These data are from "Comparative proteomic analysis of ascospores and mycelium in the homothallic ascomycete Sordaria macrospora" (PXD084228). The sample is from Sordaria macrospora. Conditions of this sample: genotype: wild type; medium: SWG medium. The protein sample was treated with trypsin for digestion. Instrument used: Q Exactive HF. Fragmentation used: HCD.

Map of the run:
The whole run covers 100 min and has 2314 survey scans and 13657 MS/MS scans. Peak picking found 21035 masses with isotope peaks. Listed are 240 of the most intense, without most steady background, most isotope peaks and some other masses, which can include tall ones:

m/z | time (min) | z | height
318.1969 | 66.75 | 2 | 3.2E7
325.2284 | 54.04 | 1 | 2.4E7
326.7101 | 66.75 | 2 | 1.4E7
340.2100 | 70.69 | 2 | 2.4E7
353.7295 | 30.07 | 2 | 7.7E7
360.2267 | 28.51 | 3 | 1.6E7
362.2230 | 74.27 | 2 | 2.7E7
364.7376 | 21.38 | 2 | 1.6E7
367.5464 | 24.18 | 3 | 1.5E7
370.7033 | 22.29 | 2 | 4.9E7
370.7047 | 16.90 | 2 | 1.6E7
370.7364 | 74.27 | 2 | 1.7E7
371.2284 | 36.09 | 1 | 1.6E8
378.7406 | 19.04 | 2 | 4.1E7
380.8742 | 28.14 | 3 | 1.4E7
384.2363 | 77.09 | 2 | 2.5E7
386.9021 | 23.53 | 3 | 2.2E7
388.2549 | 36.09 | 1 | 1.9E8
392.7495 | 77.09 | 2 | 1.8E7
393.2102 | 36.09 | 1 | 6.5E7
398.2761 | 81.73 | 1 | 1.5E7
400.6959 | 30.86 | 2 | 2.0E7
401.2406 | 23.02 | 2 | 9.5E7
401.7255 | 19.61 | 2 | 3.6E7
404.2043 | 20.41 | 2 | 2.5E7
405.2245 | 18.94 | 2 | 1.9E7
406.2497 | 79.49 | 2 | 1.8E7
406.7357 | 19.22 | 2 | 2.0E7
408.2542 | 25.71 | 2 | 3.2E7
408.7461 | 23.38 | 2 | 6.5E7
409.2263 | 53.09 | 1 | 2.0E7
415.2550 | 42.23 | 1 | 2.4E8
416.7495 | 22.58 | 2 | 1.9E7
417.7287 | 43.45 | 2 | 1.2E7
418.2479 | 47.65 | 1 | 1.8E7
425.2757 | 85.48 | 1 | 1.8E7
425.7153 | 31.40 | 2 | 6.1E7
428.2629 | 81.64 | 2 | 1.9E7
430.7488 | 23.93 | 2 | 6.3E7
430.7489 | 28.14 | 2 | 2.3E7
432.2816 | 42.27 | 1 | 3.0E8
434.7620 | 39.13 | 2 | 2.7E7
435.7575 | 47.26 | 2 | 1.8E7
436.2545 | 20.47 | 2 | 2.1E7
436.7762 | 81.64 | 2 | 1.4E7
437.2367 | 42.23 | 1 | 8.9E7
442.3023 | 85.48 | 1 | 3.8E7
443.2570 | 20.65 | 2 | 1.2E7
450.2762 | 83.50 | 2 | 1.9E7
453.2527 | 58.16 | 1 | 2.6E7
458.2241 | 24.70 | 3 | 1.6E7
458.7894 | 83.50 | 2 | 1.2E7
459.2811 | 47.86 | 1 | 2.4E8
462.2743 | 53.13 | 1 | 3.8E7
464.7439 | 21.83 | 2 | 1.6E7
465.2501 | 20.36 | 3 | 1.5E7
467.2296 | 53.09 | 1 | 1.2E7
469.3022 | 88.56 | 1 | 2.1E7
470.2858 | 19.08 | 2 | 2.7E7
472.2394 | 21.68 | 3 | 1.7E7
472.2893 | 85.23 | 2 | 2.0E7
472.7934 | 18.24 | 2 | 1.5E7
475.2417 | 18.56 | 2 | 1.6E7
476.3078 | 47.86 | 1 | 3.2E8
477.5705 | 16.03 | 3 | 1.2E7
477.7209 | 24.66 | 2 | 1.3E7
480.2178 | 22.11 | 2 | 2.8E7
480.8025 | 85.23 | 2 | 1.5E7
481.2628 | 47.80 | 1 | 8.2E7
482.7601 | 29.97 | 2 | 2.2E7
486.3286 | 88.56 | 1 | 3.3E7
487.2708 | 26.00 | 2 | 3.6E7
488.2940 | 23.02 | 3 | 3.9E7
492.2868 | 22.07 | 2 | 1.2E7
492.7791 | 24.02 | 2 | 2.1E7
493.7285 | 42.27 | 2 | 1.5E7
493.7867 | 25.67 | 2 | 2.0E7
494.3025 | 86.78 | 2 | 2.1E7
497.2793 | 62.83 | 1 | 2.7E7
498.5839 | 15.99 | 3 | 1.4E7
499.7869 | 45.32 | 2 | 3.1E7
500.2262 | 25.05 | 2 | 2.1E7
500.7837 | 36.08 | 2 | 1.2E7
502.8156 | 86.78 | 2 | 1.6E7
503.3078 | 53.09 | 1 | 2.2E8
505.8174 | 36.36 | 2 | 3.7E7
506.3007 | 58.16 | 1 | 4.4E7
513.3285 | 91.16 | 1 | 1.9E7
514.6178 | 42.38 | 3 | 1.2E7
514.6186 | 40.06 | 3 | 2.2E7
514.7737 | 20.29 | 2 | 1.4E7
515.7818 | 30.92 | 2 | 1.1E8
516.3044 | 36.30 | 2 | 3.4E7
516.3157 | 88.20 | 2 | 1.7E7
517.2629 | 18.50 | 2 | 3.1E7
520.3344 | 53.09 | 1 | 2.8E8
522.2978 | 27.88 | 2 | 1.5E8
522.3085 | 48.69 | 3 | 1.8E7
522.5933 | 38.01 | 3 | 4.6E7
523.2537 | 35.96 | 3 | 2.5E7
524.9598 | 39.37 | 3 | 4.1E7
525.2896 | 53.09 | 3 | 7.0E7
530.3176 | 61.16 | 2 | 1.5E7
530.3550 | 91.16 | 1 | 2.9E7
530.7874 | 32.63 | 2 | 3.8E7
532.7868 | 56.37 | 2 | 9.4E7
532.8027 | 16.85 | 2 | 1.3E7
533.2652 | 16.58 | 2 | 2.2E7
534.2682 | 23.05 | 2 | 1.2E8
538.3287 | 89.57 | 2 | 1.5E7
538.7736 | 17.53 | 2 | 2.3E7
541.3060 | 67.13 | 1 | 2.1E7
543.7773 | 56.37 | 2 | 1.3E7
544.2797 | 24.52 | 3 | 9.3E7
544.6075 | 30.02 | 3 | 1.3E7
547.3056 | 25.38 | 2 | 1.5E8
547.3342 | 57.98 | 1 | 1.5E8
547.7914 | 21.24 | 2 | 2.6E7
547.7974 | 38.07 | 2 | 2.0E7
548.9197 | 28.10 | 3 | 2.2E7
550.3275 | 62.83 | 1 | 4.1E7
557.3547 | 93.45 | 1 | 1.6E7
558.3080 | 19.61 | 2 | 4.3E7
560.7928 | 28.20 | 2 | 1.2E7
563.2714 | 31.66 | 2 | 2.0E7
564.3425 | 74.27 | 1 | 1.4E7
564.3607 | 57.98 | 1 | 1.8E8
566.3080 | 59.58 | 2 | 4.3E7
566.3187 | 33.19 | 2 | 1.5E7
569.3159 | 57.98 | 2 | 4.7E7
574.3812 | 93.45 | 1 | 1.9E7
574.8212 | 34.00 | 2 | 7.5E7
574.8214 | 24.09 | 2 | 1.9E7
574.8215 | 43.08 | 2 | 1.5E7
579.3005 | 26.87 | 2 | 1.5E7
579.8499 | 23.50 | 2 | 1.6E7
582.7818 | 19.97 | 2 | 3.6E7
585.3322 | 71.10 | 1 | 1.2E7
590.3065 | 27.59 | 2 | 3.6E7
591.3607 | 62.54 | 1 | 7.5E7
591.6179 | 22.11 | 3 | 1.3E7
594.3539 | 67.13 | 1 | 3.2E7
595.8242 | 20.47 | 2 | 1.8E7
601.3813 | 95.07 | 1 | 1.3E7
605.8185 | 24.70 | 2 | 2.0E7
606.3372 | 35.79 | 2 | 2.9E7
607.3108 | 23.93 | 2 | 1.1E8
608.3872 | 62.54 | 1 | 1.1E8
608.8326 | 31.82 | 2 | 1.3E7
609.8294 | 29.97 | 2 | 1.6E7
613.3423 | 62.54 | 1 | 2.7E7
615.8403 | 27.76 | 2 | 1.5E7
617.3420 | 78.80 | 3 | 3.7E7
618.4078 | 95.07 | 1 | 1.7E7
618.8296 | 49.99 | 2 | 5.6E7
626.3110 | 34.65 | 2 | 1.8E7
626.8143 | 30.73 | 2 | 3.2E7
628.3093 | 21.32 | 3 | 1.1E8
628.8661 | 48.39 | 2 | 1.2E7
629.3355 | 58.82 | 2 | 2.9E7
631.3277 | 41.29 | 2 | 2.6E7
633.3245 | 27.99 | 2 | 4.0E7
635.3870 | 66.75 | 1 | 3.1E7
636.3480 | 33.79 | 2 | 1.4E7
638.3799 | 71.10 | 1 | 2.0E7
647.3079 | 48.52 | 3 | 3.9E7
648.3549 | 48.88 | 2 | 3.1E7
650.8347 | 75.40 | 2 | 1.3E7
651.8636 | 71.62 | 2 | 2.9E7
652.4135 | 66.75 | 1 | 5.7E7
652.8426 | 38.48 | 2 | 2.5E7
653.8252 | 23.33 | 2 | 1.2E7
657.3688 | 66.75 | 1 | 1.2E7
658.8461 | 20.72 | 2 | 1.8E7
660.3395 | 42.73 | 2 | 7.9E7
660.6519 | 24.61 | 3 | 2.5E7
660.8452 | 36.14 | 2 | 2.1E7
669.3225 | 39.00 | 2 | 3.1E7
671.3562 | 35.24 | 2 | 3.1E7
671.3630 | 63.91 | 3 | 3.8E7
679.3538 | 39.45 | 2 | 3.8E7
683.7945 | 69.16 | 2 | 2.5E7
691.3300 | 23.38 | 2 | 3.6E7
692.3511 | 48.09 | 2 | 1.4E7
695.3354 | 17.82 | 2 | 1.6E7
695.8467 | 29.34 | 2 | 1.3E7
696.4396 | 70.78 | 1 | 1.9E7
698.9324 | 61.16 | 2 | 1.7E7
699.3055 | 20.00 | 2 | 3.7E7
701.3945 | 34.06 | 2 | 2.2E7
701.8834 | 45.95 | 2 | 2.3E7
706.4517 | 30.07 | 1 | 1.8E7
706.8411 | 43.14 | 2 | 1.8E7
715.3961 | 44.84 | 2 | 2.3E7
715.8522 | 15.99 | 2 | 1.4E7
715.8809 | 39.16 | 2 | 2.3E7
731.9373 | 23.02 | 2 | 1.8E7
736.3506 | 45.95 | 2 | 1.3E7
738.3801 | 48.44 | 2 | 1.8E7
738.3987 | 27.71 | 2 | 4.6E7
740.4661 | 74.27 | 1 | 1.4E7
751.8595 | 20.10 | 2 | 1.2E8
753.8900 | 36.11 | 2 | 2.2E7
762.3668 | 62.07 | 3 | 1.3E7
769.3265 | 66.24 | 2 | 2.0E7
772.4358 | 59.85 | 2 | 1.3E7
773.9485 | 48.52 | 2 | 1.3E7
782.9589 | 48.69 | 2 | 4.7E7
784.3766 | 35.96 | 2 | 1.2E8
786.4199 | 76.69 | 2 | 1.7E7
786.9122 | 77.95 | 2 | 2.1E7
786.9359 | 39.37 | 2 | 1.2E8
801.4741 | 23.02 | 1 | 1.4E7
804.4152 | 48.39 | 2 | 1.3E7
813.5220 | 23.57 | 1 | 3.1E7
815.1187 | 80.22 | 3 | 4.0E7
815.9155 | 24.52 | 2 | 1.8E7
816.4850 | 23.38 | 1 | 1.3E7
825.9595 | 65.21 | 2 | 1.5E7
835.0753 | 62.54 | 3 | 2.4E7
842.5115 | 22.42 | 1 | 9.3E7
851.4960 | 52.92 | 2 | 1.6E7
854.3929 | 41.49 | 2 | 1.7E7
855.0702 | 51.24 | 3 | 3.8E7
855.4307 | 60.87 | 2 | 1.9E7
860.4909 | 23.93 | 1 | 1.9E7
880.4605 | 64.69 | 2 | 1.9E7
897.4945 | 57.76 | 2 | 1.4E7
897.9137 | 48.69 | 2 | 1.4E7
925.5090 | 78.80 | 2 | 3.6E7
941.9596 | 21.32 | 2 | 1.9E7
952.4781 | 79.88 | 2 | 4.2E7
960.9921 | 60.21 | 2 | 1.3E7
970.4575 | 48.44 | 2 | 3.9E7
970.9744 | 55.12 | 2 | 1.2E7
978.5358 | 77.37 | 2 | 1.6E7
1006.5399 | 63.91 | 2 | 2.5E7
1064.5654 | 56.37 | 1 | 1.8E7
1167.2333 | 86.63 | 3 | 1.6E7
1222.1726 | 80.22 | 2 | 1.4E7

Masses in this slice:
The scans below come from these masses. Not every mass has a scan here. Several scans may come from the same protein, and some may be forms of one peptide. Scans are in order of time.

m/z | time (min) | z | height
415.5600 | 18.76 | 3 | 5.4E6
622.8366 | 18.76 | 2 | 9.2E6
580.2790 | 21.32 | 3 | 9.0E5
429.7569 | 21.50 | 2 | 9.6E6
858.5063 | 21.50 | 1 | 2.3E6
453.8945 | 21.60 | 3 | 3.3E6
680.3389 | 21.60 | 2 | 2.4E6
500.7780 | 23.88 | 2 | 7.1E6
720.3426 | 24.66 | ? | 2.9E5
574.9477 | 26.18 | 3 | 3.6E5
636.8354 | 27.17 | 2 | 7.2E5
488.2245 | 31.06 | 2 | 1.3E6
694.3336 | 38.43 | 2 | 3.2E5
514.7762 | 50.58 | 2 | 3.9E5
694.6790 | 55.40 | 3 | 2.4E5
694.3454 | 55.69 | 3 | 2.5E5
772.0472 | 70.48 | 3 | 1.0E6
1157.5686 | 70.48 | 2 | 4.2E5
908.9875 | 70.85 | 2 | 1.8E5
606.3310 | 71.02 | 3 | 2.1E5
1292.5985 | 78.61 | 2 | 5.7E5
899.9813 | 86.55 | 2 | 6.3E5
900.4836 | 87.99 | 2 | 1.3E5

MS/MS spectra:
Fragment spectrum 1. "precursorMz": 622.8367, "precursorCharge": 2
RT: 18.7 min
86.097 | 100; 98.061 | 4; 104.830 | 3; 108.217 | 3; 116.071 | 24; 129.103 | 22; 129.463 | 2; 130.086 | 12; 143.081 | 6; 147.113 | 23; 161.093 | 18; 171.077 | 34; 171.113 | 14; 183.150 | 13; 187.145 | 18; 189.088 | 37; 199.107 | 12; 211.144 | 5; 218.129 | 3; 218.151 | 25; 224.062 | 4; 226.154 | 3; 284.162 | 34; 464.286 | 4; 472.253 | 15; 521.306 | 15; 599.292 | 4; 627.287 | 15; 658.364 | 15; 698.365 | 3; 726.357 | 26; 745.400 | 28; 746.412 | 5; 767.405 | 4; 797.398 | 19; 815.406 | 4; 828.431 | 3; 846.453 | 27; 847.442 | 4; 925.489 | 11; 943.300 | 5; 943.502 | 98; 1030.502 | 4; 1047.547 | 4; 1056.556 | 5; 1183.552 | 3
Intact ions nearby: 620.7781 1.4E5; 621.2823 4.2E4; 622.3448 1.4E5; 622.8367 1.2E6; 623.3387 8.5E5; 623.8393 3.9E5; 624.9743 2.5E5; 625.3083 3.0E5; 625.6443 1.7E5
Peaks accounted for: y1+ +K at 147.113; y2+ +A at 218.151; y4+ +FV at 464.286; y5+ +G at 521.306; y6+ +H at 658.364; y7+ +S at 745.400; y8+ +T at 846.453; y9+ +P at 943.502; y9++ at 472.253; b2+ +ST at 189.088; y1-H2O+ at 129.103; y1-NH3+ at 130.086; y8-H2O+ at 828.431; y9-H2O+ at 925.489; b2-H2O+ at 171.077; b3-H2O+ at 284.162; a2+ at 161.093; int. VA at 171.113; int. LP-CO at 183.150; int. PT at 199.107; int. LP at 211.144; int. PTSHGF at 627.287; imm(L/I) at 86.097
Assignment: STLPTSHGFVAK
P(correct): 99%
From: Aminotransferase class V domain-containing protein (SMACR_07302, A0A8S8ZNT8)

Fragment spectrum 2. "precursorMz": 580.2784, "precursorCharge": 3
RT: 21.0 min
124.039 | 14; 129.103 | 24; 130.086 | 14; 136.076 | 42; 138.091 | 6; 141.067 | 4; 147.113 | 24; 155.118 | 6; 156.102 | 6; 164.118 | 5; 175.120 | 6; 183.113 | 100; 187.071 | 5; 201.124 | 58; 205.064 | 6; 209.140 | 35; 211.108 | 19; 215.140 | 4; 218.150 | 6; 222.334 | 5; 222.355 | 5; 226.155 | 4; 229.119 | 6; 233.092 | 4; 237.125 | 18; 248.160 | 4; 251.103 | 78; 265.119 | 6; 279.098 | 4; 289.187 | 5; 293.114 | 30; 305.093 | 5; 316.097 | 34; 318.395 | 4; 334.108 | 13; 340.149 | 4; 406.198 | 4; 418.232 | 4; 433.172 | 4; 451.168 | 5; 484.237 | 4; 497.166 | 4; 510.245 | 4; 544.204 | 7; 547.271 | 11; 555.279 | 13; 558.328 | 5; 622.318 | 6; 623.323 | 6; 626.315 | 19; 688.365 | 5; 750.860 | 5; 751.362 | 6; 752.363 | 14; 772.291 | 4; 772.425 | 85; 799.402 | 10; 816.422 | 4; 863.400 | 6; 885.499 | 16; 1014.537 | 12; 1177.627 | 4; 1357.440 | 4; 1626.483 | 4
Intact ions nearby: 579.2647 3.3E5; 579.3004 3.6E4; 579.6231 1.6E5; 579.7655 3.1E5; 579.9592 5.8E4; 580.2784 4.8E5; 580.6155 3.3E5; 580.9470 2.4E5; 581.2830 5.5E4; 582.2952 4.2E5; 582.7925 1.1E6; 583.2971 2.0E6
Peaks accounted for: y1+ +K at 147.113; y2+ +A at 218.150; y3+ +A at 289.187; y4+ +E at 418.232; y5+ +E at 547.271; y7+ +PK at 772.425; y8+ +I at 885.499; y9+ +E at 1014.537; y10+ +Y at 1177.627; b2+ +EV at 229.119; y1-H2O+ at 129.103; y1-NH3+ at 130.086; b2-H2O+ at 211.108; b3-H2O+ at 340.149; b5-H2O+ at 544.204; a2+ at 201.124; int. EGM(ox)-H2O at 316.097; int. EGM(ox) at 334.108; int. YEI at 406.198; int. VEGM(ox) at 433.172; int. PKEE at 484.237; int. PKEEA at 555.279; int. PKEEAA at 626.315; imm(Y) at 136.076
Assignment: EVEGM(ox)YEIPKEEAAK
P(correct): 99%
From: Aminotransferase class V domain-containing protein (SMACR_07302, A0A8S8ZNT8)

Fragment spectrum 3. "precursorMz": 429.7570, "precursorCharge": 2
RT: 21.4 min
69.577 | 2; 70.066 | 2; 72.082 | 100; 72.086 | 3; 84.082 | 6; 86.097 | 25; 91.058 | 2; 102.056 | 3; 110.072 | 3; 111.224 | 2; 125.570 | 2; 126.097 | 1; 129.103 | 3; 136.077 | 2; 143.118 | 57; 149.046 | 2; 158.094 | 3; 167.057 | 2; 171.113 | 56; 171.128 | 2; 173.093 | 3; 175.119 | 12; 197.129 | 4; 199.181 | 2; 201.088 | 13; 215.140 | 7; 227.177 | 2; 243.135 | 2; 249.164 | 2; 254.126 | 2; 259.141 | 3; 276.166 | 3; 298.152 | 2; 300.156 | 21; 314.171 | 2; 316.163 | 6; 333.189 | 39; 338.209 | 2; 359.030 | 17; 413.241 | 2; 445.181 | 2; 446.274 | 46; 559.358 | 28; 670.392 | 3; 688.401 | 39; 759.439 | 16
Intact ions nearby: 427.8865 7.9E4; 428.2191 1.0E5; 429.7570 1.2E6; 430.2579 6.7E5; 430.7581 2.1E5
Peaks accounted for: y1+ +R at 175.119; y2+ +T at 276.166; y3+ +G at 333.189; y4+ +L at 446.274; y5+ +I at 559.358; y6+ +E at 688.401; y7+ +A at 759.439; b2+ +VA at 171.113; b3+ +E at 300.156; b4+ +I at 413.241; y1-NH3+ at 158.094; y2-NH3+ at 259.141; y3-NH3+ at 316.163; y6-H2O+ at 670.392; a2+ at 143.118; int. AE-CO at 173.093; int. IL-CO at 199.181; int. AE at 201.088; int. EI-CO at 215.140; int. IL at 227.177; int. EI at 243.135; int. AEI at 314.171; imm(V) at 72.082; imm(L/I) at 86.097; imm(E) at 102.056
Assignment: VAEILGTR
P(correct): 99%
From: Aminotransferase class V domain-containing protein (SMACR_07302, A0A8S8ZNT8)

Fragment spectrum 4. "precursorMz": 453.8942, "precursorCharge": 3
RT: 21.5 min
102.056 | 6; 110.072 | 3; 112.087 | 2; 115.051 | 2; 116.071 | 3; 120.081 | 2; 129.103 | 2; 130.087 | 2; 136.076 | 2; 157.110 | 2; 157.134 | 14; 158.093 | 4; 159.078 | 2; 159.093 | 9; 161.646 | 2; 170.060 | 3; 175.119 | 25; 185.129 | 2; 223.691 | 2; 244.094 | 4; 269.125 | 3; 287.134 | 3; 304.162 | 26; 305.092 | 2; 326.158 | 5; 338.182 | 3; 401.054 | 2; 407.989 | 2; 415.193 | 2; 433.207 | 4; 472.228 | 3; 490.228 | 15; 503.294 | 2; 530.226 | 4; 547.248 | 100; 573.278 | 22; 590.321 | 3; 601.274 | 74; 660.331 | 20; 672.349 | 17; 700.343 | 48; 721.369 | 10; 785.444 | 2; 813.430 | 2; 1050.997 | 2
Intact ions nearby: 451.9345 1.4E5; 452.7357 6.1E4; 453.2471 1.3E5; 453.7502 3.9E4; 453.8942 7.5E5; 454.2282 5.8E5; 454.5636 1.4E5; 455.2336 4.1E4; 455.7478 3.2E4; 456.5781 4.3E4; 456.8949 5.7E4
Peaks accounted for: y1+ +R at 175.119; y2+ +E at 304.162; y3+ +E at 433.207; y4+ +G at 490.228; y5+ +G at 547.248; y6+ +L at 660.331; b3+ +WRE at 472.228; b4+ +E at 601.274; b5+ +V at 700.343; b6+ +L at 813.430; y1-H2O+ at 157.110; y1-NH3+ at 158.093; y2-NH3+ at 287.134; y3-H2O+ at 415.193; y5-NH3+ at 530.226; b2-NH3+ at 326.158; a4+ at 573.278; a5+ at 672.349; int. GG at 115.051; int. GGE at 244.094; imm(E) at 102.056; imm(R-NH3) at 112.087; imm(W) at 159.093
Assignment: WREEVLGGEER
P(correct): 99%
From: Aminotransferase class V domain-containing protein (SMACR_07302, A0A8S8ZNT8)

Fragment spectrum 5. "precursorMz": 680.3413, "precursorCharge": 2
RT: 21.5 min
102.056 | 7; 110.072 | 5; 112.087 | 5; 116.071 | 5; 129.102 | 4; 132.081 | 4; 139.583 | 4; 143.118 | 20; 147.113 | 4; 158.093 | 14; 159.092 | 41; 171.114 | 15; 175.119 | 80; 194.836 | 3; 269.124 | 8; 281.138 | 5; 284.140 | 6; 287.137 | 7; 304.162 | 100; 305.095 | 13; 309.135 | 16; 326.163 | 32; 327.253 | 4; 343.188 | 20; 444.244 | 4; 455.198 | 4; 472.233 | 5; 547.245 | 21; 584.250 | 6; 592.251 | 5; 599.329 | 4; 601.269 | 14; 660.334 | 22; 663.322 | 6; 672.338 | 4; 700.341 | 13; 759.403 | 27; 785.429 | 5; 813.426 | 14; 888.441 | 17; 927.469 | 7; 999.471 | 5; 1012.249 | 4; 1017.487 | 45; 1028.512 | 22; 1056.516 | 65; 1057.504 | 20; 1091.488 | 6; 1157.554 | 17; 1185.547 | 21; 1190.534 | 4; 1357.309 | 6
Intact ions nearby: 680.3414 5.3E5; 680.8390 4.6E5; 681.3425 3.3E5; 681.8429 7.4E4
Same neutral mass as scan 4, in a different charge state and at about the same time. Shared peaks include scan 4's b3+, b4+, b5+, b6+, y1+, y2+, y5+ and y6+.
Peaks accounted for: y1+ +R at 175.119; y2+ +E at 304.162; y5+ +GGE at 547.245; y6+ +L at 660.334; y7+ +V at 759.403; y8+ +E at 888.441; y9+ +E at 1017.487; b2+ +WR at 343.188; b3+ +E at 472.233; b4+ +E at 601.269; b5+ +V at 700.341; b6+ +L at 813.426; b8+ +GG at 927.469; b9+ +E at 1056.516; b10+ +E at 1185.547; y1-NH3+ at 158.093; y2-NH3+ at 287.137; y9-H2O+ at 999.471; b2-NH3+ at 326.163; b3-NH3+ at 455.198; b4-NH3+ at 584.250; a6+ at 785.429; a9+ at 1028.512; a10+ at 1157.554; int. LG-CO at 143.118; int. LG at 171.114; imm(E) at 102.056; imm(R-NH3) at 112.087; imm(W) at 159.092
Assignment: WREEVLGGEER
P(correct): 99%
From: Aminotransferase class V domain-containing protein (SMACR_07302, A0A8S8ZNT8)

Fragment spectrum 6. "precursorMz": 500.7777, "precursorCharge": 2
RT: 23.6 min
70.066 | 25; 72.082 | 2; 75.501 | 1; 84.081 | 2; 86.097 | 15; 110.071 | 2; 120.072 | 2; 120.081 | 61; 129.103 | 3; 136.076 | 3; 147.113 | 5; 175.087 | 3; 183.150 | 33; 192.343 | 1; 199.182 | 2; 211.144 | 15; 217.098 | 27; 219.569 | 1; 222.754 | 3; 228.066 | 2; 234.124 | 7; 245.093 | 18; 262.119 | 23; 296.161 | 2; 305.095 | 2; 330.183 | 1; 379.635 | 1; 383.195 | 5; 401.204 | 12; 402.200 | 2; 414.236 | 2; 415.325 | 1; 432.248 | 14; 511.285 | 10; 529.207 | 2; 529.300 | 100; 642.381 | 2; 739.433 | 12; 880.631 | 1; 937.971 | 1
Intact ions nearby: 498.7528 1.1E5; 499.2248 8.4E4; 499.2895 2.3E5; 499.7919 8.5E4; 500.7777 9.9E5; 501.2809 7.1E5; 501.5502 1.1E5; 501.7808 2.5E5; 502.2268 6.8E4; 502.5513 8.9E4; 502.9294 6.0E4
Peaks accounted for: y1+ +K at 147.113; y4+ +PTS at 432.248; y5+ +P at 529.300; y6+ +L at 642.381; y7+ +P at 739.433; b2+ +FN at 262.119; y1-H2O+ at 129.103; y4-H2O+ at 414.236; y5-H2O+ at 511.285; b2-NH3+ at 245.093; a2+ at 234.124; int. PL-CO at 183.150; int. PL at 211.144; int. PPT at 296.161; int. PPTS at 383.195; imm(P) at 70.066; imm(K-NH3) at 84.081; imm(L/I) at 86.097; imm(F) at 120.081
Assignment: FNPLPPTSK
P(correct): 99%
From: Aminotransferase class V domain-containing protein (SMACR_07302, A0A8S8ZNT8)

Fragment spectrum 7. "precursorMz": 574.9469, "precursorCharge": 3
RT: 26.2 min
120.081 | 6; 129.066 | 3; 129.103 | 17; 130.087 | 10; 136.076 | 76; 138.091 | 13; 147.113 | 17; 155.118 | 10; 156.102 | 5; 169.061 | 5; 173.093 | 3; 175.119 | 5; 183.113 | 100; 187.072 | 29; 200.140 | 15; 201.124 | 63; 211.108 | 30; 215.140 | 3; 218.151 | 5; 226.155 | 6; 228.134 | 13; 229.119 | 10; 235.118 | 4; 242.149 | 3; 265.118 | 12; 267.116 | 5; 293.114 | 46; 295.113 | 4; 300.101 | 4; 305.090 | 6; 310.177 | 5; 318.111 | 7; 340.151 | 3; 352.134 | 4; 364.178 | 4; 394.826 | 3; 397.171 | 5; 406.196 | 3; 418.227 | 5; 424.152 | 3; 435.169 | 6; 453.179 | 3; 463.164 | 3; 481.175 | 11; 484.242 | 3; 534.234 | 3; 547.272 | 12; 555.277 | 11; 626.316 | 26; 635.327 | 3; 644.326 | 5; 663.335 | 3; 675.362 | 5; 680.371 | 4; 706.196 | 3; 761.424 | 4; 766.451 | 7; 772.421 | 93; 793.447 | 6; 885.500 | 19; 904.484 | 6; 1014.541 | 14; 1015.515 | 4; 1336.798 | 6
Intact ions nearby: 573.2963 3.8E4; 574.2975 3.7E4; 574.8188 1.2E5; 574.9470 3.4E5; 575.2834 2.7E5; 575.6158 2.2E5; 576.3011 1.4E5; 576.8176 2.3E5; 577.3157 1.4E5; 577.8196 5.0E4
Relative to scan 2, this peptide measures about 15.99 Da lighter. The peaks in common include that scan's b2+, y1+, y2+, y4+, y5+, y7+, y8+ and y9+.
Peaks accounted for: y1+ +K at 147.113; y2+ +A at 218.151; y4+ +EA at 418.227; y5+ +E at 547.272; y6+ +K at 675.362; y7+ +P at 772.421; y8+ +I at 885.500; y9+ +E at 1014.541; b2+ +EV at 229.119; y1-H2O+ at 129.103; y1-NH3+ at 130.087; y2-H2O+ at 200.140; b2-H2O+ at 211.108; b3-H2O+ at 340.151; b4-H2O+ at 397.171; a2+ at 201.124; int. EG-H2O at 169.061; int. EG at 187.072; int. PK at 226.155; int. YE-CO at 265.118; int. MY-CO at 267.116; int. YE at 293.114; int. MY at 295.113; int. EGM-H2O at 300.101; int. EGM at 318.111; int. GMY at 352.134; int. YEI at 406.196; int. MYE at 424.152; int. EGMY at 481.175; int. PKEE at 484.242; int. PKEEA at 555.277; int. PKEEAA at 626.316; imm(Y) at 136.076
Assignment: EVEGMYEIPKEEAAK
P(correct): 99%
From: Aminotransferase class V domain-containing protein (SMACR_07302, A0A8S8ZNT8)

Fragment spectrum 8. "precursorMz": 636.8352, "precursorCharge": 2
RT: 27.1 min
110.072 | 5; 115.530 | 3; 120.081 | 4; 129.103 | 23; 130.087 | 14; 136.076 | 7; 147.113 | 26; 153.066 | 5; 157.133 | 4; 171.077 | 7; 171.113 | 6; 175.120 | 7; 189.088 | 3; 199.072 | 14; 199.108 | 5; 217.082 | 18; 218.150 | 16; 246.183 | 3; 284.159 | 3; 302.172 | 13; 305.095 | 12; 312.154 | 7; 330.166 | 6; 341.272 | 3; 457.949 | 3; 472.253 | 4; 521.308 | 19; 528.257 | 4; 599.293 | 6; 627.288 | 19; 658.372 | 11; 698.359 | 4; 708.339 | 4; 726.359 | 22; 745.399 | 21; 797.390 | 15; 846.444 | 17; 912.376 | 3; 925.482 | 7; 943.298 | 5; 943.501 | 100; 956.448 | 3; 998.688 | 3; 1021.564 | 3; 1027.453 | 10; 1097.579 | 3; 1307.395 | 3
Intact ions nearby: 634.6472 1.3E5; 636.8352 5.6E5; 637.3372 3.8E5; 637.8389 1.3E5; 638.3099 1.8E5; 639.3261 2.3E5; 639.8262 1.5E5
Relative to scan 1, this peptide measures about 28.00 Da heavier. The peaks in common include scan 1's y1+, y2+, y5+, y6+, y7+, y8+, y9+ and y9++. Shifted by that mass: scan 1's b2+ to 217.082.
Peaks accounted for: y1+ +K at 147.113; y2+ +A at 218.150; y5+ +GFV at 521.308; y6+ +H at 658.372; y7+ +S at 745.399; y8+ +T at 846.444; y9+ +P at 943.501; y9++ at 472.253; b2+ +(fo)-ST at 217.082; b3+ +L at 330.166; b9+ at 956.448; y1-H2O+ at 129.103; y1-NH3+ at 130.087; y9-H2O+ at 925.482; b2-H2O+ at 199.072; b3-H2O+ at 312.154; a2+ at 189.088; a3+ at 302.172; int. VA at 171.113; int. PT at 199.108; int. PTSHGF at 627.288; imm(H) at 110.072; imm(F) at 120.081
Assignment: (fo)-STLPTSHGFVAK
P(correct): 80%
Could also be: S(fo)TLPTSHGFVAK - 5%; something unlisted - 15%
From: Aminotransferase class V domain-containing protein (SMACR_07302, A0A8S8ZNT8)

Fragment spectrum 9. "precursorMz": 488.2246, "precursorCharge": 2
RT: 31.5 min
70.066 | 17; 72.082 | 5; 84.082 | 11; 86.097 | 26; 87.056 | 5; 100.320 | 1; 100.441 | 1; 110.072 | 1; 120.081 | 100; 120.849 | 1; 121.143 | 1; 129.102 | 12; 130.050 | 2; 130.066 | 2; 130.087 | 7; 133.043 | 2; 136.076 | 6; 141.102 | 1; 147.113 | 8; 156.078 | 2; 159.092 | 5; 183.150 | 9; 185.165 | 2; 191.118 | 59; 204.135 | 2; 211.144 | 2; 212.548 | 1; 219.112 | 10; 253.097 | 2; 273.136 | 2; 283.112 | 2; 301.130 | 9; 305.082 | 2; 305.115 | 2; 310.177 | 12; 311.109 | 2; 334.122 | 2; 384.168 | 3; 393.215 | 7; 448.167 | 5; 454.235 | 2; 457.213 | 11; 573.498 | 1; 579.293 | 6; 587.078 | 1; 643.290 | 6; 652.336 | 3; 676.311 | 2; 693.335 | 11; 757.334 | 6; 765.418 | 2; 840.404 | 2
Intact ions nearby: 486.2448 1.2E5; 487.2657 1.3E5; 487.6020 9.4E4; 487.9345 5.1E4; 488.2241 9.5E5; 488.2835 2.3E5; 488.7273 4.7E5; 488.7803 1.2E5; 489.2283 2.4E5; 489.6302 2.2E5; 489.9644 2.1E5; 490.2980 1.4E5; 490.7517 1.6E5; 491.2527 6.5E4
Peaks accounted for: y1+ +K at 147.113; y2+ +Y at 310.177; y3+ +M(ox) at 457.213; y4+ +W at 643.290; y5+ +N at 757.334; b2+ +AF at 219.112; y1-H2O+ at 129.102; y1-NH3+ at 130.087; y3-CH4SO+ at 393.215; y4-CH4SO+ at 579.293; y5-CH4SO+ at 693.335; y6-CH4SO+ at 840.404; a2+ at 191.118; int. NW-CO at 273.136; int. M(ox)Y-CO at 283.112; int. NW at 301.130; int. M(ox)Y at 311.109; int. WM(ox) at 334.122; int. NWM(ox) at 448.167; imm(K-NH3) at 84.082; imm(N) at 87.056; imm(F) at 120.081; imm(Y) at 136.076; imm(W) at 159.092
Assignment: AFNWM(ox)YK
P(correct): 99%
From: Aminotransferase class V domain-containing protein (SMACR_07302, A0A8S8ZNT8)

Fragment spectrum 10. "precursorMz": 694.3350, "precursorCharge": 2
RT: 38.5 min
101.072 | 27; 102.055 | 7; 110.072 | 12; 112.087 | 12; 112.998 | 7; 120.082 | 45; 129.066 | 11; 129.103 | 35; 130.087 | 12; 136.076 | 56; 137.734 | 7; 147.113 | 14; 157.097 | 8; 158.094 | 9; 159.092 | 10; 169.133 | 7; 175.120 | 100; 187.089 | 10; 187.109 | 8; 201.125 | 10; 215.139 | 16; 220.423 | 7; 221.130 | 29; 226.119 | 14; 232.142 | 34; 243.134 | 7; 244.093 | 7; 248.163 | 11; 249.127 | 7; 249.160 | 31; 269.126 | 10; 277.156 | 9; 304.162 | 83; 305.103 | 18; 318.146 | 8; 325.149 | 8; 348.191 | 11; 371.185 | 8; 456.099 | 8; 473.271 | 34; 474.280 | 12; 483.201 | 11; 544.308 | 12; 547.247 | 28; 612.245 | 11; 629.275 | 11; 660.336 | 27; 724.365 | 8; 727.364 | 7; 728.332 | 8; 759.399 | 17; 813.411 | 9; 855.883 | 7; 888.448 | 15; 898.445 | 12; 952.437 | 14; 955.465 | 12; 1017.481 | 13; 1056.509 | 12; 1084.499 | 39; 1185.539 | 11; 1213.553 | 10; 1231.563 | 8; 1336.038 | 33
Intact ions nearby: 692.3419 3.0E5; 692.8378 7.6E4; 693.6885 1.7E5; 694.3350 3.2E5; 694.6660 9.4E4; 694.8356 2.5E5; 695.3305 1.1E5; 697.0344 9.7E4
Compared with scan 5, this peptide measures about 27.99 Da heavier. Recurring here: scan 5's y1+, y2+, y5+, y6+, y7+, y8+ and y9+. Shifted by that mass: scan 5's b2+ to 371.185, b5+ to 728.332, b8+ to 955.465, b9+ to 1084.499, b10+ to 1213.553.
Peaks accounted for: y1+ +R at 175.120; y2+ +E at 304.162; y5+ +GGE at 547.247; y6+ +L at 660.336; y7+ +V at 759.399; y8+ +E at 888.448; y9+ +E at 1017.481; b2+ +(fo)-WR at 371.185; b4+ +EE at 629.275; b5+ +V at 728.332; b7+ +LG at 898.445; b8+ +G at 955.465; b9+ +E at 1084.499; b10+ +E at 1213.553; y1-NH3+ at 158.094; b3-NH3+ at 483.201; b4-NH3+ at 612.245; a1+ at 187.089; a9+ at 1056.509; int. GGE at 244.093; imm(E) at 102.055; imm(R-NH3) at 112.087; imm(W) at 159.092
Assignment: (fo)-WREEVLGGEER
P(correct): 85%
Could also be: something unlisted - 15%
From: Aminotransferase class V domain-containing protein (SMACR_07302, A0A8S8ZNT8)

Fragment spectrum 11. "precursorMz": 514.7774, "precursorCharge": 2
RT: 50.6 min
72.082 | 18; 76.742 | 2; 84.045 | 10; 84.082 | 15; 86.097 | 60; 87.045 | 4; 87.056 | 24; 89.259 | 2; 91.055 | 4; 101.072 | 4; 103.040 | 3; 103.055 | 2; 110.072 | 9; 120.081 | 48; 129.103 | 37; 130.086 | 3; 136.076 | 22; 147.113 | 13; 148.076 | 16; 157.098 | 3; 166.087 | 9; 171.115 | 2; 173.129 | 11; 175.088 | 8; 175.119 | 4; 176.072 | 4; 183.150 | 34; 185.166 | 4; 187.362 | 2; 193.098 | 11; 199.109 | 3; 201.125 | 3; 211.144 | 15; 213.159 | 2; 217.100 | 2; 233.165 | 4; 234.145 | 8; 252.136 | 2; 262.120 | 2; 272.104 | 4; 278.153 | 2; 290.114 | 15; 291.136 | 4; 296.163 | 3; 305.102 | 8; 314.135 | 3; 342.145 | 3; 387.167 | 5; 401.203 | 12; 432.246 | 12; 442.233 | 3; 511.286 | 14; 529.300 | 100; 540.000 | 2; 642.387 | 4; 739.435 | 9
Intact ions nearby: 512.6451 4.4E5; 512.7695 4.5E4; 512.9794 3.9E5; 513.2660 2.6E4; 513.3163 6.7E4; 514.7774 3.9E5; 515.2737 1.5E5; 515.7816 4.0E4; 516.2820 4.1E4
Relative to scan 6, the neutral mass is about 28.00 Da heavier. Recurring here: that scan's y1+, y4+, y5+, y6+ and y7+. Moved by the same mass: scan 6's b2+ to 290.114.
Peaks accounted for: y1+ +K at 147.113; y2+ +S at 234.145; y4+ +PT at 432.246; y5+ +P at 529.300; y6+ +L at 642.387; y7+ +P at 739.435; b1+ +(fo)-F at 176.072; b2+ +N at 290.114; b3+ +P at 387.167; y1-H2O+ at 129.103; y1-NH3+ at 130.086; y5-H2O+ at 511.286; b2-H2O+ at 272.104; a1+ at 148.076; a2+ at 262.120; int. PT-CO at 171.115; int. PL-CO at 183.150; int. PT at 199.109; int. PL at 211.144; int. PPT-H2O at 278.153; int. PPT at 296.163; imm(K-NH3) at 84.082; imm(L/I) at 86.097; imm(N) at 87.056; imm(F) at 120.081
Assignment: (fo)-FNPLPPTSK
P(correct): 90%
From: Aminotransferase class V domain-containing protein (SMACR_07302, A0A8S8ZNT8)

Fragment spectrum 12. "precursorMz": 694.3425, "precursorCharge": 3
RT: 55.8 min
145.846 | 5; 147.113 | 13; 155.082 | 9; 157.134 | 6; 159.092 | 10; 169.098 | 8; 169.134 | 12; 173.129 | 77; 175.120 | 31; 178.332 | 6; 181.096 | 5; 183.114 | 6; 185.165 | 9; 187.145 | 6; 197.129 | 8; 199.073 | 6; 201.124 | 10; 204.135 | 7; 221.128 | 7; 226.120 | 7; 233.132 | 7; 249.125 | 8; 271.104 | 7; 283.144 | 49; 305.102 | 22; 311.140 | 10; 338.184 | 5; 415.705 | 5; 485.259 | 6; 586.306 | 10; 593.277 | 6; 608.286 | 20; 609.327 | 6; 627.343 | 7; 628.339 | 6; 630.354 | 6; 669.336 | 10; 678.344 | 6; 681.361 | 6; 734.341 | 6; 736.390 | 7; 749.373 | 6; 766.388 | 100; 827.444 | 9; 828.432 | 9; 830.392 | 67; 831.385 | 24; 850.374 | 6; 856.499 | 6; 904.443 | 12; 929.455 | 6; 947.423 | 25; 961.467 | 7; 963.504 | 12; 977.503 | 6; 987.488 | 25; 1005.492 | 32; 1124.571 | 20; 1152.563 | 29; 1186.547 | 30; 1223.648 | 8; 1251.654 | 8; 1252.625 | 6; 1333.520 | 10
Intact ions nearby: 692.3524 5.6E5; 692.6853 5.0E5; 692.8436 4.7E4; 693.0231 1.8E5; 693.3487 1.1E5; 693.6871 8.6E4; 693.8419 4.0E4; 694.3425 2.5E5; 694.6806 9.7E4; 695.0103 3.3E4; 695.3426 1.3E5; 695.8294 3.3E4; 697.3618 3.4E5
Peaks accounted for: y1+ +R at 175.120; y2+ +Y at 338.184; y3+ +F at 485.259; y4+ +T at 586.306; y6+ +PM(ox) at 830.392; y6++ at 415.705; y7+ +V at 929.455; b5+ at 627.343; b7+ +YN at 904.443; b8+ +T at 1005.492; b9+ +F at 1152.563; b10+ +V at 1251.654; y5-CH4SO+ at 669.336; y6-CH4SO+ at 766.388; b5-H2O+ at 609.327; b8-H2O+ at 987.488; a2+ at 185.165; a9+ at 1124.571; a10+ at 1223.648
Assignment: VLREEYNTFVPM(ox)TFYR
P(correct): 99%
From: Aminotransferase class V domain-containing protein (SMACR_07302, A0A8S8ZNT8)

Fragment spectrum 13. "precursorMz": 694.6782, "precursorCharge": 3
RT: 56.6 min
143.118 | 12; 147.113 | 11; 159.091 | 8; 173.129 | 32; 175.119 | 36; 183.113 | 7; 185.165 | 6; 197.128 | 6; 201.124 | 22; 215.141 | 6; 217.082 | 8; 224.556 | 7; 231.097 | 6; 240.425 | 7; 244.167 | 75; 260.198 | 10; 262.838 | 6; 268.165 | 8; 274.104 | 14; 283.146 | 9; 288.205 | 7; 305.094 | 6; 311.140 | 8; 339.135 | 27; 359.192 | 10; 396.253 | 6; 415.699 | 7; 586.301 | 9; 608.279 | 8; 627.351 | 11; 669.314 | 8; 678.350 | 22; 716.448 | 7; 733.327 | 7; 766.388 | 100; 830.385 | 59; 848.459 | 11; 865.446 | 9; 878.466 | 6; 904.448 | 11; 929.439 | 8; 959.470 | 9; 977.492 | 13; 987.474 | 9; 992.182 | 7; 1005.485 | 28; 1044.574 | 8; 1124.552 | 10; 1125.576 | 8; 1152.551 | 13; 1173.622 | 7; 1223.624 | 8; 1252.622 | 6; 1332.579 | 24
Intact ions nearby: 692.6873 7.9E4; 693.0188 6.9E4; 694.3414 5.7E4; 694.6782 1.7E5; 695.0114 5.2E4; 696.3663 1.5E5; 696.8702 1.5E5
Peaks accounted for: y1+ +R at 175.119; y4+ +TFY at 586.301; y5+ +M(ox) at 733.327; y6+ +P at 830.385; y6++ at 415.699; y7+ +V at 929.439; b5+ at 627.351; b7+ +YN at 904.448; b8+ +T at 1005.485; b9+ +F at 1152.551; y6-CH4SO+ at 766.388; b8-H2O+ at 987.474; a2+ at 185.165
Assignment: VLREEYNTFVPM(ox)TFYR selected as M+1
P(correct): 99%
From: Aminotransferase class V domain-containing protein (SMACR_07302, A0A8S8ZNT8)

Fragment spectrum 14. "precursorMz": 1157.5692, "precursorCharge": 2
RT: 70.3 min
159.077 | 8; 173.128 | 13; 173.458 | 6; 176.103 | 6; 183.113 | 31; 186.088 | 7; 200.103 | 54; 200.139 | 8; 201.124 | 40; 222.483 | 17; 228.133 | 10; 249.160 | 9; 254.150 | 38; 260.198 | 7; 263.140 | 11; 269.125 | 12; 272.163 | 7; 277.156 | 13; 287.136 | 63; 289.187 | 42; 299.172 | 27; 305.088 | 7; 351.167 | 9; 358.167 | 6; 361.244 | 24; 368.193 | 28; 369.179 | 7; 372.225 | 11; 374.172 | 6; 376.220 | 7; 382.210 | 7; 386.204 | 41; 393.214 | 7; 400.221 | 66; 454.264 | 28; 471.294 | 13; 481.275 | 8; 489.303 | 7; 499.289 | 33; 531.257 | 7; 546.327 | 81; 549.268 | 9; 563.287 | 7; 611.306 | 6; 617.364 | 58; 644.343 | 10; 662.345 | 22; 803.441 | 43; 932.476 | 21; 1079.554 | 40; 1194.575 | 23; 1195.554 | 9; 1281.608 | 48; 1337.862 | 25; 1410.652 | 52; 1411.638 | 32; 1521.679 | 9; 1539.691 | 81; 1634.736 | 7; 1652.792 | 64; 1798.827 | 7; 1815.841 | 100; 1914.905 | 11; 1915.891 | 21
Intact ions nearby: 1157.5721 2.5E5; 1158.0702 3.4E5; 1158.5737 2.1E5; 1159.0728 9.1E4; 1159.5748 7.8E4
Peaks accounted for: y2+ +LK at 260.198; y3+ +T at 361.244; y4+ +Q at 489.303; y5+ +G at 546.327; y6+ +A at 617.364; y7+ +W at 803.441; y8+ +E at 932.476; y9+ +F at 1079.554; y10+ +D at 1194.575; y11+ +S at 1281.608; y12+ +E at 1410.652; y13+ +E at 1539.691; y14+ +L at 1652.792; y15+ +Y at 1815.841; y16+ +V at 1914.905; b2+ +LS at 201.124; b3+ +A at 272.163; b4+ +Q at 400.221; b5+ +V at 499.289; b6+ +Y at 662.345; y4-H2O+ at 471.294; y13-H2O+ at 1521.679; y15-NH3+ at 1798.827; b2-H2O+ at 183.113; b3-H2O+ at 254.150; b4-H2O+ at 382.210; b5-H2O+ at 481.275; b6-H2O+ at 644.343; a2+ at 173.128; a4+ at 372.225; int. SA at 159.077; int. GQ at 186.088; int. AQ at 200.103; int. QV-CO at 200.139; int. QV at 228.133; int. YL-CO at 249.160; int. VY at 263.140; int. SAQ-H2O at 269.125; int. YL at 277.156; int. SAQ at 287.136; int. AQV at 299.172; int. SAQV at 386.204
Assignment: LSAQVYLEESDFEWAGQTLK
P(correct): 99%
From: Aminotransferase class V domain-containing protein (SMACR_07302, A0A8S8ZNT8)

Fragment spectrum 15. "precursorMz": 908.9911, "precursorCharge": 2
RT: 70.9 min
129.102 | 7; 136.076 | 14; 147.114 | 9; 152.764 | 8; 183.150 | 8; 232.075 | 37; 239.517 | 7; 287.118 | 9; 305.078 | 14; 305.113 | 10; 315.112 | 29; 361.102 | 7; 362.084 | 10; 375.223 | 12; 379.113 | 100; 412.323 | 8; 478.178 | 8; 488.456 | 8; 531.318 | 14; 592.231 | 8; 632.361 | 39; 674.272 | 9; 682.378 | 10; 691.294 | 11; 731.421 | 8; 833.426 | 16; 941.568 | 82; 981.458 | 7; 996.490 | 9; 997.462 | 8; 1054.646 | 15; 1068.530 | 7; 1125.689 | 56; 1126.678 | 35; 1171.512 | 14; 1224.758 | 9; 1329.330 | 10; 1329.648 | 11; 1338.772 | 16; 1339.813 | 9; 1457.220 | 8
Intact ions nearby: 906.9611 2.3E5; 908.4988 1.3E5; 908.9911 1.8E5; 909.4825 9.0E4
Peaks accounted for: y1+ +K at 147.114; y3+ +DL at 375.223; y5+ +GV at 531.318; y6+ +T at 632.361; y7+ +V at 731.421; y9+ +PL at 941.568; y10+ +L at 1054.646; y11+ +A at 1125.689; y12+ +V at 1224.758; b2+ +C(cam)A at 232.075; b3+ +M(ox) at 379.113; b4+ +V at 478.178; b5+ +N at 592.231; b6+ +V at 691.294; y1-H2O+ at 129.102; b3-CH4SO+ at 315.112; b3-H2O+ at 361.102; b6-NH3+ at 674.272; b10-NH3+ at 1068.530
Assignment: C(cam)AM(ox)VNVALPLVTGVDLK selected as M+1
P(correct): 99%
From: Aminotransferase class V domain-containing protein (SMACR_07302, A0A8S8ZNT8)

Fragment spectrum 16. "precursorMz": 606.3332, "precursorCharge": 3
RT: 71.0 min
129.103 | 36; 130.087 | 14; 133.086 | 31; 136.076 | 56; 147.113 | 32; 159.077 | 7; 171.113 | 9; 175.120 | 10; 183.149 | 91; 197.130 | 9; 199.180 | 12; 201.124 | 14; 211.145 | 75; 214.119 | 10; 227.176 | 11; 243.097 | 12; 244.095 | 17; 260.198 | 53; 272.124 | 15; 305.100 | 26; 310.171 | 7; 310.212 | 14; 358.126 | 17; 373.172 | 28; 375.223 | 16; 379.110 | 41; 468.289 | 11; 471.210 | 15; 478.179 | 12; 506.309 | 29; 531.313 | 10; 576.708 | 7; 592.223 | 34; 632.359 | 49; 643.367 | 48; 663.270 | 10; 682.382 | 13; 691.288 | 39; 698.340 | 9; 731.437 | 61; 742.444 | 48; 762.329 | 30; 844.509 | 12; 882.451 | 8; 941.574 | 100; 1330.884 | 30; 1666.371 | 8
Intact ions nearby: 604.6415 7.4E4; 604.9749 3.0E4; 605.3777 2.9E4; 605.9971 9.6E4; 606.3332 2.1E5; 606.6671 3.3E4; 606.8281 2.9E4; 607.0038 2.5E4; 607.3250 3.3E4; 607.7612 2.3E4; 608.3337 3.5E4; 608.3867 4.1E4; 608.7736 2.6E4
Peaks accounted for: y1+ +K at 147.113; y2+ +L at 260.198; y3+ +D at 375.223; y5+ +GV at 531.313; y6+ +T at 632.359; y7+ +V at 731.437; y8+ +L at 844.509; y9+ +P at 941.574; b3+ +C(cam)AM(ox) at 379.110; b4+ +V at 478.179; b5+ +N at 592.223; b6+ +V at 691.288; b7+ +A at 762.329; y1-H2O+ at 129.103; y1-NH3+ at 130.087; int. TG at 159.077; int. VA at 171.113; int. LP-CO at 183.149; int. VT at 201.124; int. LP at 211.145; int. VN at 214.119; int. GVD at 272.124; int. PLV at 310.212; int. TGVD at 373.172
Assignment: C(cam)AM(ox)VNVALPLVTGVDLK selected as M+1
P(correct): 99%
From: Aminotransferase class V domain-containing protein (SMACR_07302, A0A8S8ZNT8)

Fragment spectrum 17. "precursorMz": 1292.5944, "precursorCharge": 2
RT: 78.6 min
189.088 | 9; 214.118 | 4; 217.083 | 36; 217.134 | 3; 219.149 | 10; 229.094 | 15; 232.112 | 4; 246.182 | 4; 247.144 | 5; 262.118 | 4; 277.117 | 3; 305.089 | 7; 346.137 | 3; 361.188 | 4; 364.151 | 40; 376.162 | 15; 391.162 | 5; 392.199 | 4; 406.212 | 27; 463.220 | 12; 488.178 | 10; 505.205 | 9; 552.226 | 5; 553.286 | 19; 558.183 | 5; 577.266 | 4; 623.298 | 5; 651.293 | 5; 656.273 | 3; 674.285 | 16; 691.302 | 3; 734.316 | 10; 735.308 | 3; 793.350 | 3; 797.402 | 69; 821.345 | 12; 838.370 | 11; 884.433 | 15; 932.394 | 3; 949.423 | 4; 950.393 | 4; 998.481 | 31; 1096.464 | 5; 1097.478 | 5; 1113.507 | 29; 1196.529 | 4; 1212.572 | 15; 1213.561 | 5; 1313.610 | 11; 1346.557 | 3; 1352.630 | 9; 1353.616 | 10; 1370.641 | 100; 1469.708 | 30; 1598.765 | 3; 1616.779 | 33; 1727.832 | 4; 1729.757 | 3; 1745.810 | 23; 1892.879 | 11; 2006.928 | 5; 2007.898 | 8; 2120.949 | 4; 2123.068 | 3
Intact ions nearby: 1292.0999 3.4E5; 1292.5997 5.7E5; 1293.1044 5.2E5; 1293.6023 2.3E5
Peaks accounted for: y2+ +VK at 246.182; y3+ +C(cam) at 406.212; y4+ +F at 553.286; y6+ +PF at 797.402; y7+ +S at 884.433; y8+ +N at 998.481; y9+ +D at 1113.507; y10+ +V at 1212.572; y11+ +T at 1313.610; y12+ +G at 1370.641; y13+ +V at 1469.708; y14+ +F at 1616.779; y15+ +E at 1745.810; y16+ +F at 1892.879; y17+ +N at 2006.928; y18+ +N at 2120.949; b2+ +SE at 217.083; b3+ +F at 364.151; b4+ +V at 463.220; b5+ +N at 577.266; b6+ +N at 691.302; b7+ +F at 838.370; b10+ +EFV at 1213.561; y12-H2O+ at 1352.630; y14-H2O+ at 1598.765; y15-H2O+ at 1727.832; b3-H2O+ at 346.137; b6-NH3+ at 674.285; b7-NH3+ at 821.345; b8-H2O+ at 949.423; b8-NH3+ at 950.393; b9-H2O+ at 1096.464; b9-NH3+ at 1097.478; b10-NH3+ at 1196.529; b12-H2O+ at 1353.616; a2+ at 189.088; int. VN at 214.118; int. FV-CO at 219.149; int. NN at 229.094; int. FV at 247.144; int. NF at 262.118; int. EF at 277.117; int. FVN at 361.188; int. NNF at 376.162; int. NFE at 391.162; int. PFF at 392.199; int. NNFE at 505.205; int. PFFC(cam) at 552.226; int. PFFC(cam)V at 651.293
Assignment: SEFVNNFEFVGTVDNSPFFC(cam)VK selected as M+1
P(correct): 99%
From: Aminotransferase class V domain-containing protein (SMACR_07302, A0A8S8ZNT8)

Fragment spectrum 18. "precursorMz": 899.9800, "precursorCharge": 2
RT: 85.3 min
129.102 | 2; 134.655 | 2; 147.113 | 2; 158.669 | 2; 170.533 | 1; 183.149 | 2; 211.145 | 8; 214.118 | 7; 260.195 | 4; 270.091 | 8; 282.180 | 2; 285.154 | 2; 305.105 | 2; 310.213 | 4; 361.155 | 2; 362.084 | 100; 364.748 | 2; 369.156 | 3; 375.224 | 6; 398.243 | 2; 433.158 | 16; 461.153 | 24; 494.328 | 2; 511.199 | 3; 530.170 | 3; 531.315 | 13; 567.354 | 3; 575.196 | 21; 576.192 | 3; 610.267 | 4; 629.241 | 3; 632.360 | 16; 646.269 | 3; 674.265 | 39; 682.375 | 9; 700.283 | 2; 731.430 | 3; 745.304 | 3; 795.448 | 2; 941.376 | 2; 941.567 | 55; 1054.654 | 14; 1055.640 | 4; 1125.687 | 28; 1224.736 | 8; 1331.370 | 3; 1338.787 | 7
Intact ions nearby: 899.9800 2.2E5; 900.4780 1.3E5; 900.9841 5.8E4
Peaks accounted for: y1+ +K at 147.113; y2+ +L at 260.195; y3+ +D at 375.224; y5+ +GV at 531.315; y6+ +T at 632.360; y7+ +V at 731.430; y9+ +PL at 941.567; y10+ +L at 1054.654; y11+ +A at 1125.687; y13+ +NV at 1338.787; b3+ +C(pyrocam)AM(ox) at 362.084; b4+ +V at 461.153; b5+ +N at 575.196; b6+ +V at 674.265; b7+ +A at 745.304; y1-H2O+ at 129.102; b5-CH4SO+ at 511.199; b6-CH4SO+ at 610.267; a4+ at 433.158; a6+ at 646.269; int. LP-CO at 183.149; int. LP at 211.145; int. VN at 214.118; int. ALP at 282.180; int. NVA at 285.154; int. PLV at 310.213; int. M(ox)VN at 361.155; int. NVAL at 398.243; int. PLVTGV at 567.354
Assignment: C(pyrocam)AM(ox)VNVALPLVTGVDLK
P(correct): 75%
Could also be: something unlisted - 25%
From: Aminotransferase class V domain-containing protein (SMACR_07302, A0A8S8ZNT8), if the peptide is right

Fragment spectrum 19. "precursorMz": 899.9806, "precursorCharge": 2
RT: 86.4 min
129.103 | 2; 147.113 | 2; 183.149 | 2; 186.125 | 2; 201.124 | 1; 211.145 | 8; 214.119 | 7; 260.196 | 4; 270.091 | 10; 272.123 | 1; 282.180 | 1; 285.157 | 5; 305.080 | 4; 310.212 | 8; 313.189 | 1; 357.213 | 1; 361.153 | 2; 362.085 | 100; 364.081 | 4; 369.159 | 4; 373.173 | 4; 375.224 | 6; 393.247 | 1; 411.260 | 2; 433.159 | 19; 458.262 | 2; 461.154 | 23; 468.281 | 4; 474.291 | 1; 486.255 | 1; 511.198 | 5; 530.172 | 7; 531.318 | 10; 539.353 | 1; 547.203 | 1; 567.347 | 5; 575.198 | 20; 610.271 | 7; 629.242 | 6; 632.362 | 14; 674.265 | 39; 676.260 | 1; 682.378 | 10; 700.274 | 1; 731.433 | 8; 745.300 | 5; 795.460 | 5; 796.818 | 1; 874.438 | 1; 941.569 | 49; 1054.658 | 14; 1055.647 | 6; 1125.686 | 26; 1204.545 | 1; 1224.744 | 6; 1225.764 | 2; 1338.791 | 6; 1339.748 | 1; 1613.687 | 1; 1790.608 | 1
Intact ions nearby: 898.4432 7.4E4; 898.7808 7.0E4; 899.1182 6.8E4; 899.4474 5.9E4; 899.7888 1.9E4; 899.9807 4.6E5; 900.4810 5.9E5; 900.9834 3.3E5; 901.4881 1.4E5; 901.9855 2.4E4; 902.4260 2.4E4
Peaks accounted for: y1+ +K at 147.113; y2+ +L at 260.196; y3+ +D at 375.224; y4+ +V at 474.291; y5+ +G at 531.318; y6+ +T at 632.362; y7+ +V at 731.433; y9+ +PL at 941.569; y10+ +L at 1054.658; y11+ +A at 1125.686; y12+ +V at 1224.744; y13+ +N at 1338.791; b3+ +C(pyrocam)AM(ox) at 362.085; b4+ +V at 461.154; b5+ +N at 575.198; b6+ +V at 674.265; b7+ +A at 745.300; y1-H2O+ at 129.103; y3-H2O+ at 357.213; b5-CH4SO+ at 511.198; b6-CH4SO+ at 610.271; a4+ at 433.159; a5+ at 547.203; int. LP-CO at 183.149; int. VN-CO at 186.125; int. VT at 201.124; int. LP at 211.145; int. VN at 214.119; int. GVD at 272.123; int. ALP at 282.180; int. NVA at 285.157; int. PLV at 310.212; int. VNV at 313.189; int. M(ox)VN at 361.153; int. TGVD at 373.173; int. PLVT at 411.260; int. PLVTG at 468.281; int. PLVTGV at 567.347
Assignment: C(pyrocam)AM(ox)VNVALPLVTGVDLK
P(correct): 75%
Could also be: something unlisted - 25%
From: Aminotransferase class V domain-containing protein (SMACR_07302, A0A8S8ZNT8), if the peptide is right

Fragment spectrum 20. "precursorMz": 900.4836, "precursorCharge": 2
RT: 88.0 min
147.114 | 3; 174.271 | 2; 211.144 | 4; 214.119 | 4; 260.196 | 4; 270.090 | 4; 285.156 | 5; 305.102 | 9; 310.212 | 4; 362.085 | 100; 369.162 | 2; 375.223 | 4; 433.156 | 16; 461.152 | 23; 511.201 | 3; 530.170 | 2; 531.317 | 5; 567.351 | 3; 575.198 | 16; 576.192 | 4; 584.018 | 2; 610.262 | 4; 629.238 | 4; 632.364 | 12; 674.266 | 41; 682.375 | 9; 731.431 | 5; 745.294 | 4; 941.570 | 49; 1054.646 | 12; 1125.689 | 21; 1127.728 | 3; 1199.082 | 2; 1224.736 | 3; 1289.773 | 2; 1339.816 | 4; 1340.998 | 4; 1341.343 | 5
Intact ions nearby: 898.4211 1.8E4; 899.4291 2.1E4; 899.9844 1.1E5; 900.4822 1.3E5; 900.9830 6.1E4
Peaks accounted for: y1+ +K at 147.114; y2+ +L at 260.196; y3+ +D at 375.223; y5+ +GV at 531.317; y6+ +T at 632.364; y7+ +V at 731.431; y9+ +PL at 941.570; y10+ +L at 1054.646; y11+ +A at 1125.689; y12+ +V at 1224.736; int. NVA at 285.156; int. PLV at 310.212; int. PLVTGV at 567.351
Assignment: C(cam)AMVNVALPLVTGVDLK
P(correct): 90%
From: Aminotransferase class V domain-containing protein (SMACR_07302, A0A8S8ZNT8)

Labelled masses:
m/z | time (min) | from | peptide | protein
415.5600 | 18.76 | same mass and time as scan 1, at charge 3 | STLPTSHGFVAK | Aminotransferase class V domain-containing protein (A0A8S8ZNT8)
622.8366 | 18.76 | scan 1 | STLPTSHGFVAK | Aminotransferase class V domain-containing protein (A0A8S8ZNT8)
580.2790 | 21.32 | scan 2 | EVEGM(ox)YEIPKEEAAK | Aminotransferase class V domain-containing protein (A0A8S8ZNT8)
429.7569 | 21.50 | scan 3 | VAEILGTR | Aminotransferase class V domain-containing protein (A0A8S8ZNT8)
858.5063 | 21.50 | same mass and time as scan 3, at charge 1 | VAEILGTR | Aminotransferase class V domain-containing protein (A0A8S8ZNT8)
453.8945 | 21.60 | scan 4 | WREEVLGGEER | Aminotransferase class V domain-containing protein (A0A8S8ZNT8)
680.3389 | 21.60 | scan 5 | WREEVLGGEER | Aminotransferase class V domain-containing protein (A0A8S8ZNT8)
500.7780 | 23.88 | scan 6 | FNPLPPTSK | Aminotransferase class V domain-containing protein (A0A8S8ZNT8)
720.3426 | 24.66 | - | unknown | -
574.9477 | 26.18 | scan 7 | EVEGMYEIPKEEAAK | Aminotransferase class V domain-containing protein (A0A8S8ZNT8)
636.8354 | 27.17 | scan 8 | (fo)-STLPTSHGFVAK (site uncertain) | Aminotransferase class V domain-containing protein (A0A8S8ZNT8)
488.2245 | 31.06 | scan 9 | AFNWM(ox)YK | Aminotransferase class V domain-containing protein (A0A8S8ZNT8)
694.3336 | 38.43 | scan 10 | (fo)-WREEVLGGEER | Aminotransferase class V domain-containing protein (A0A8S8ZNT8)
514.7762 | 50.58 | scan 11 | (fo)-FNPLPPTSK | Aminotransferase class V domain-containing protein (A0A8S8ZNT8)
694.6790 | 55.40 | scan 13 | VLREEYNTFVPM(ox)TFYR selected as M+1 | Aminotransferase class V domain-containing protein (A0A8S8ZNT8)
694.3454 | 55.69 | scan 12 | VLREEYNTFVPM(ox)TFYR | Aminotransferase class V domain-containing protein (A0A8S8ZNT8)
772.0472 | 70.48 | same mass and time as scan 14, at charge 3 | LSAQVYLEESDFEWAGQTLK | Aminotransferase class V domain-containing protein (A0A8S8ZNT8)
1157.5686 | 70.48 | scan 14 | LSAQVYLEESDFEWAGQTLK | Aminotransferase class V domain-containing protein (A0A8S8ZNT8)
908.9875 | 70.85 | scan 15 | C(cam)AM(ox)VNVALPLVTGVDLK selected as M+1 | Aminotransferase class V domain-containing protein (A0A8S8ZNT8)
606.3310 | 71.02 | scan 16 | C(cam)AM(ox)VNVALPLVTGVDLK selected as M+1 | Aminotransferase class V domain-containing protein (A0A8S8ZNT8)
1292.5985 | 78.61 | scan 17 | SEFVNNFEFVGTVDNSPFFC(cam)VK selected as M+1 | Aminotransferase class V domain-containing protein (A0A8S8ZNT8)
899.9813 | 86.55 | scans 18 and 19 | C(pyrocam)AM(ox)VNVALPLVTGVDLK (uncertain) | Aminotransferase class V domain-containing protein (A0A8S8ZNT8), if the peptide is right
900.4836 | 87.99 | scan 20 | C(cam)AMVNVALPLVTGVDLK | Aminotransferase class V domain-containing protein (A0A8S8ZNT8)

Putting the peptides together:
- Scans 1, 2, 3, 4, 5, 6, 7, 8, 9, 10, 11, 12, 13, 14, 15, 16, 17 and 20: 10 peptides of Aminotransferase class V domain-containing protein (SMACR_07302, A0A8S8ZNT8). These scans cover residues 269-280, 285-315, 320-330, 346-353, 365-381, 393-430 and 437-456 of its 470 residues. Scans 18 and 19 may belong here too.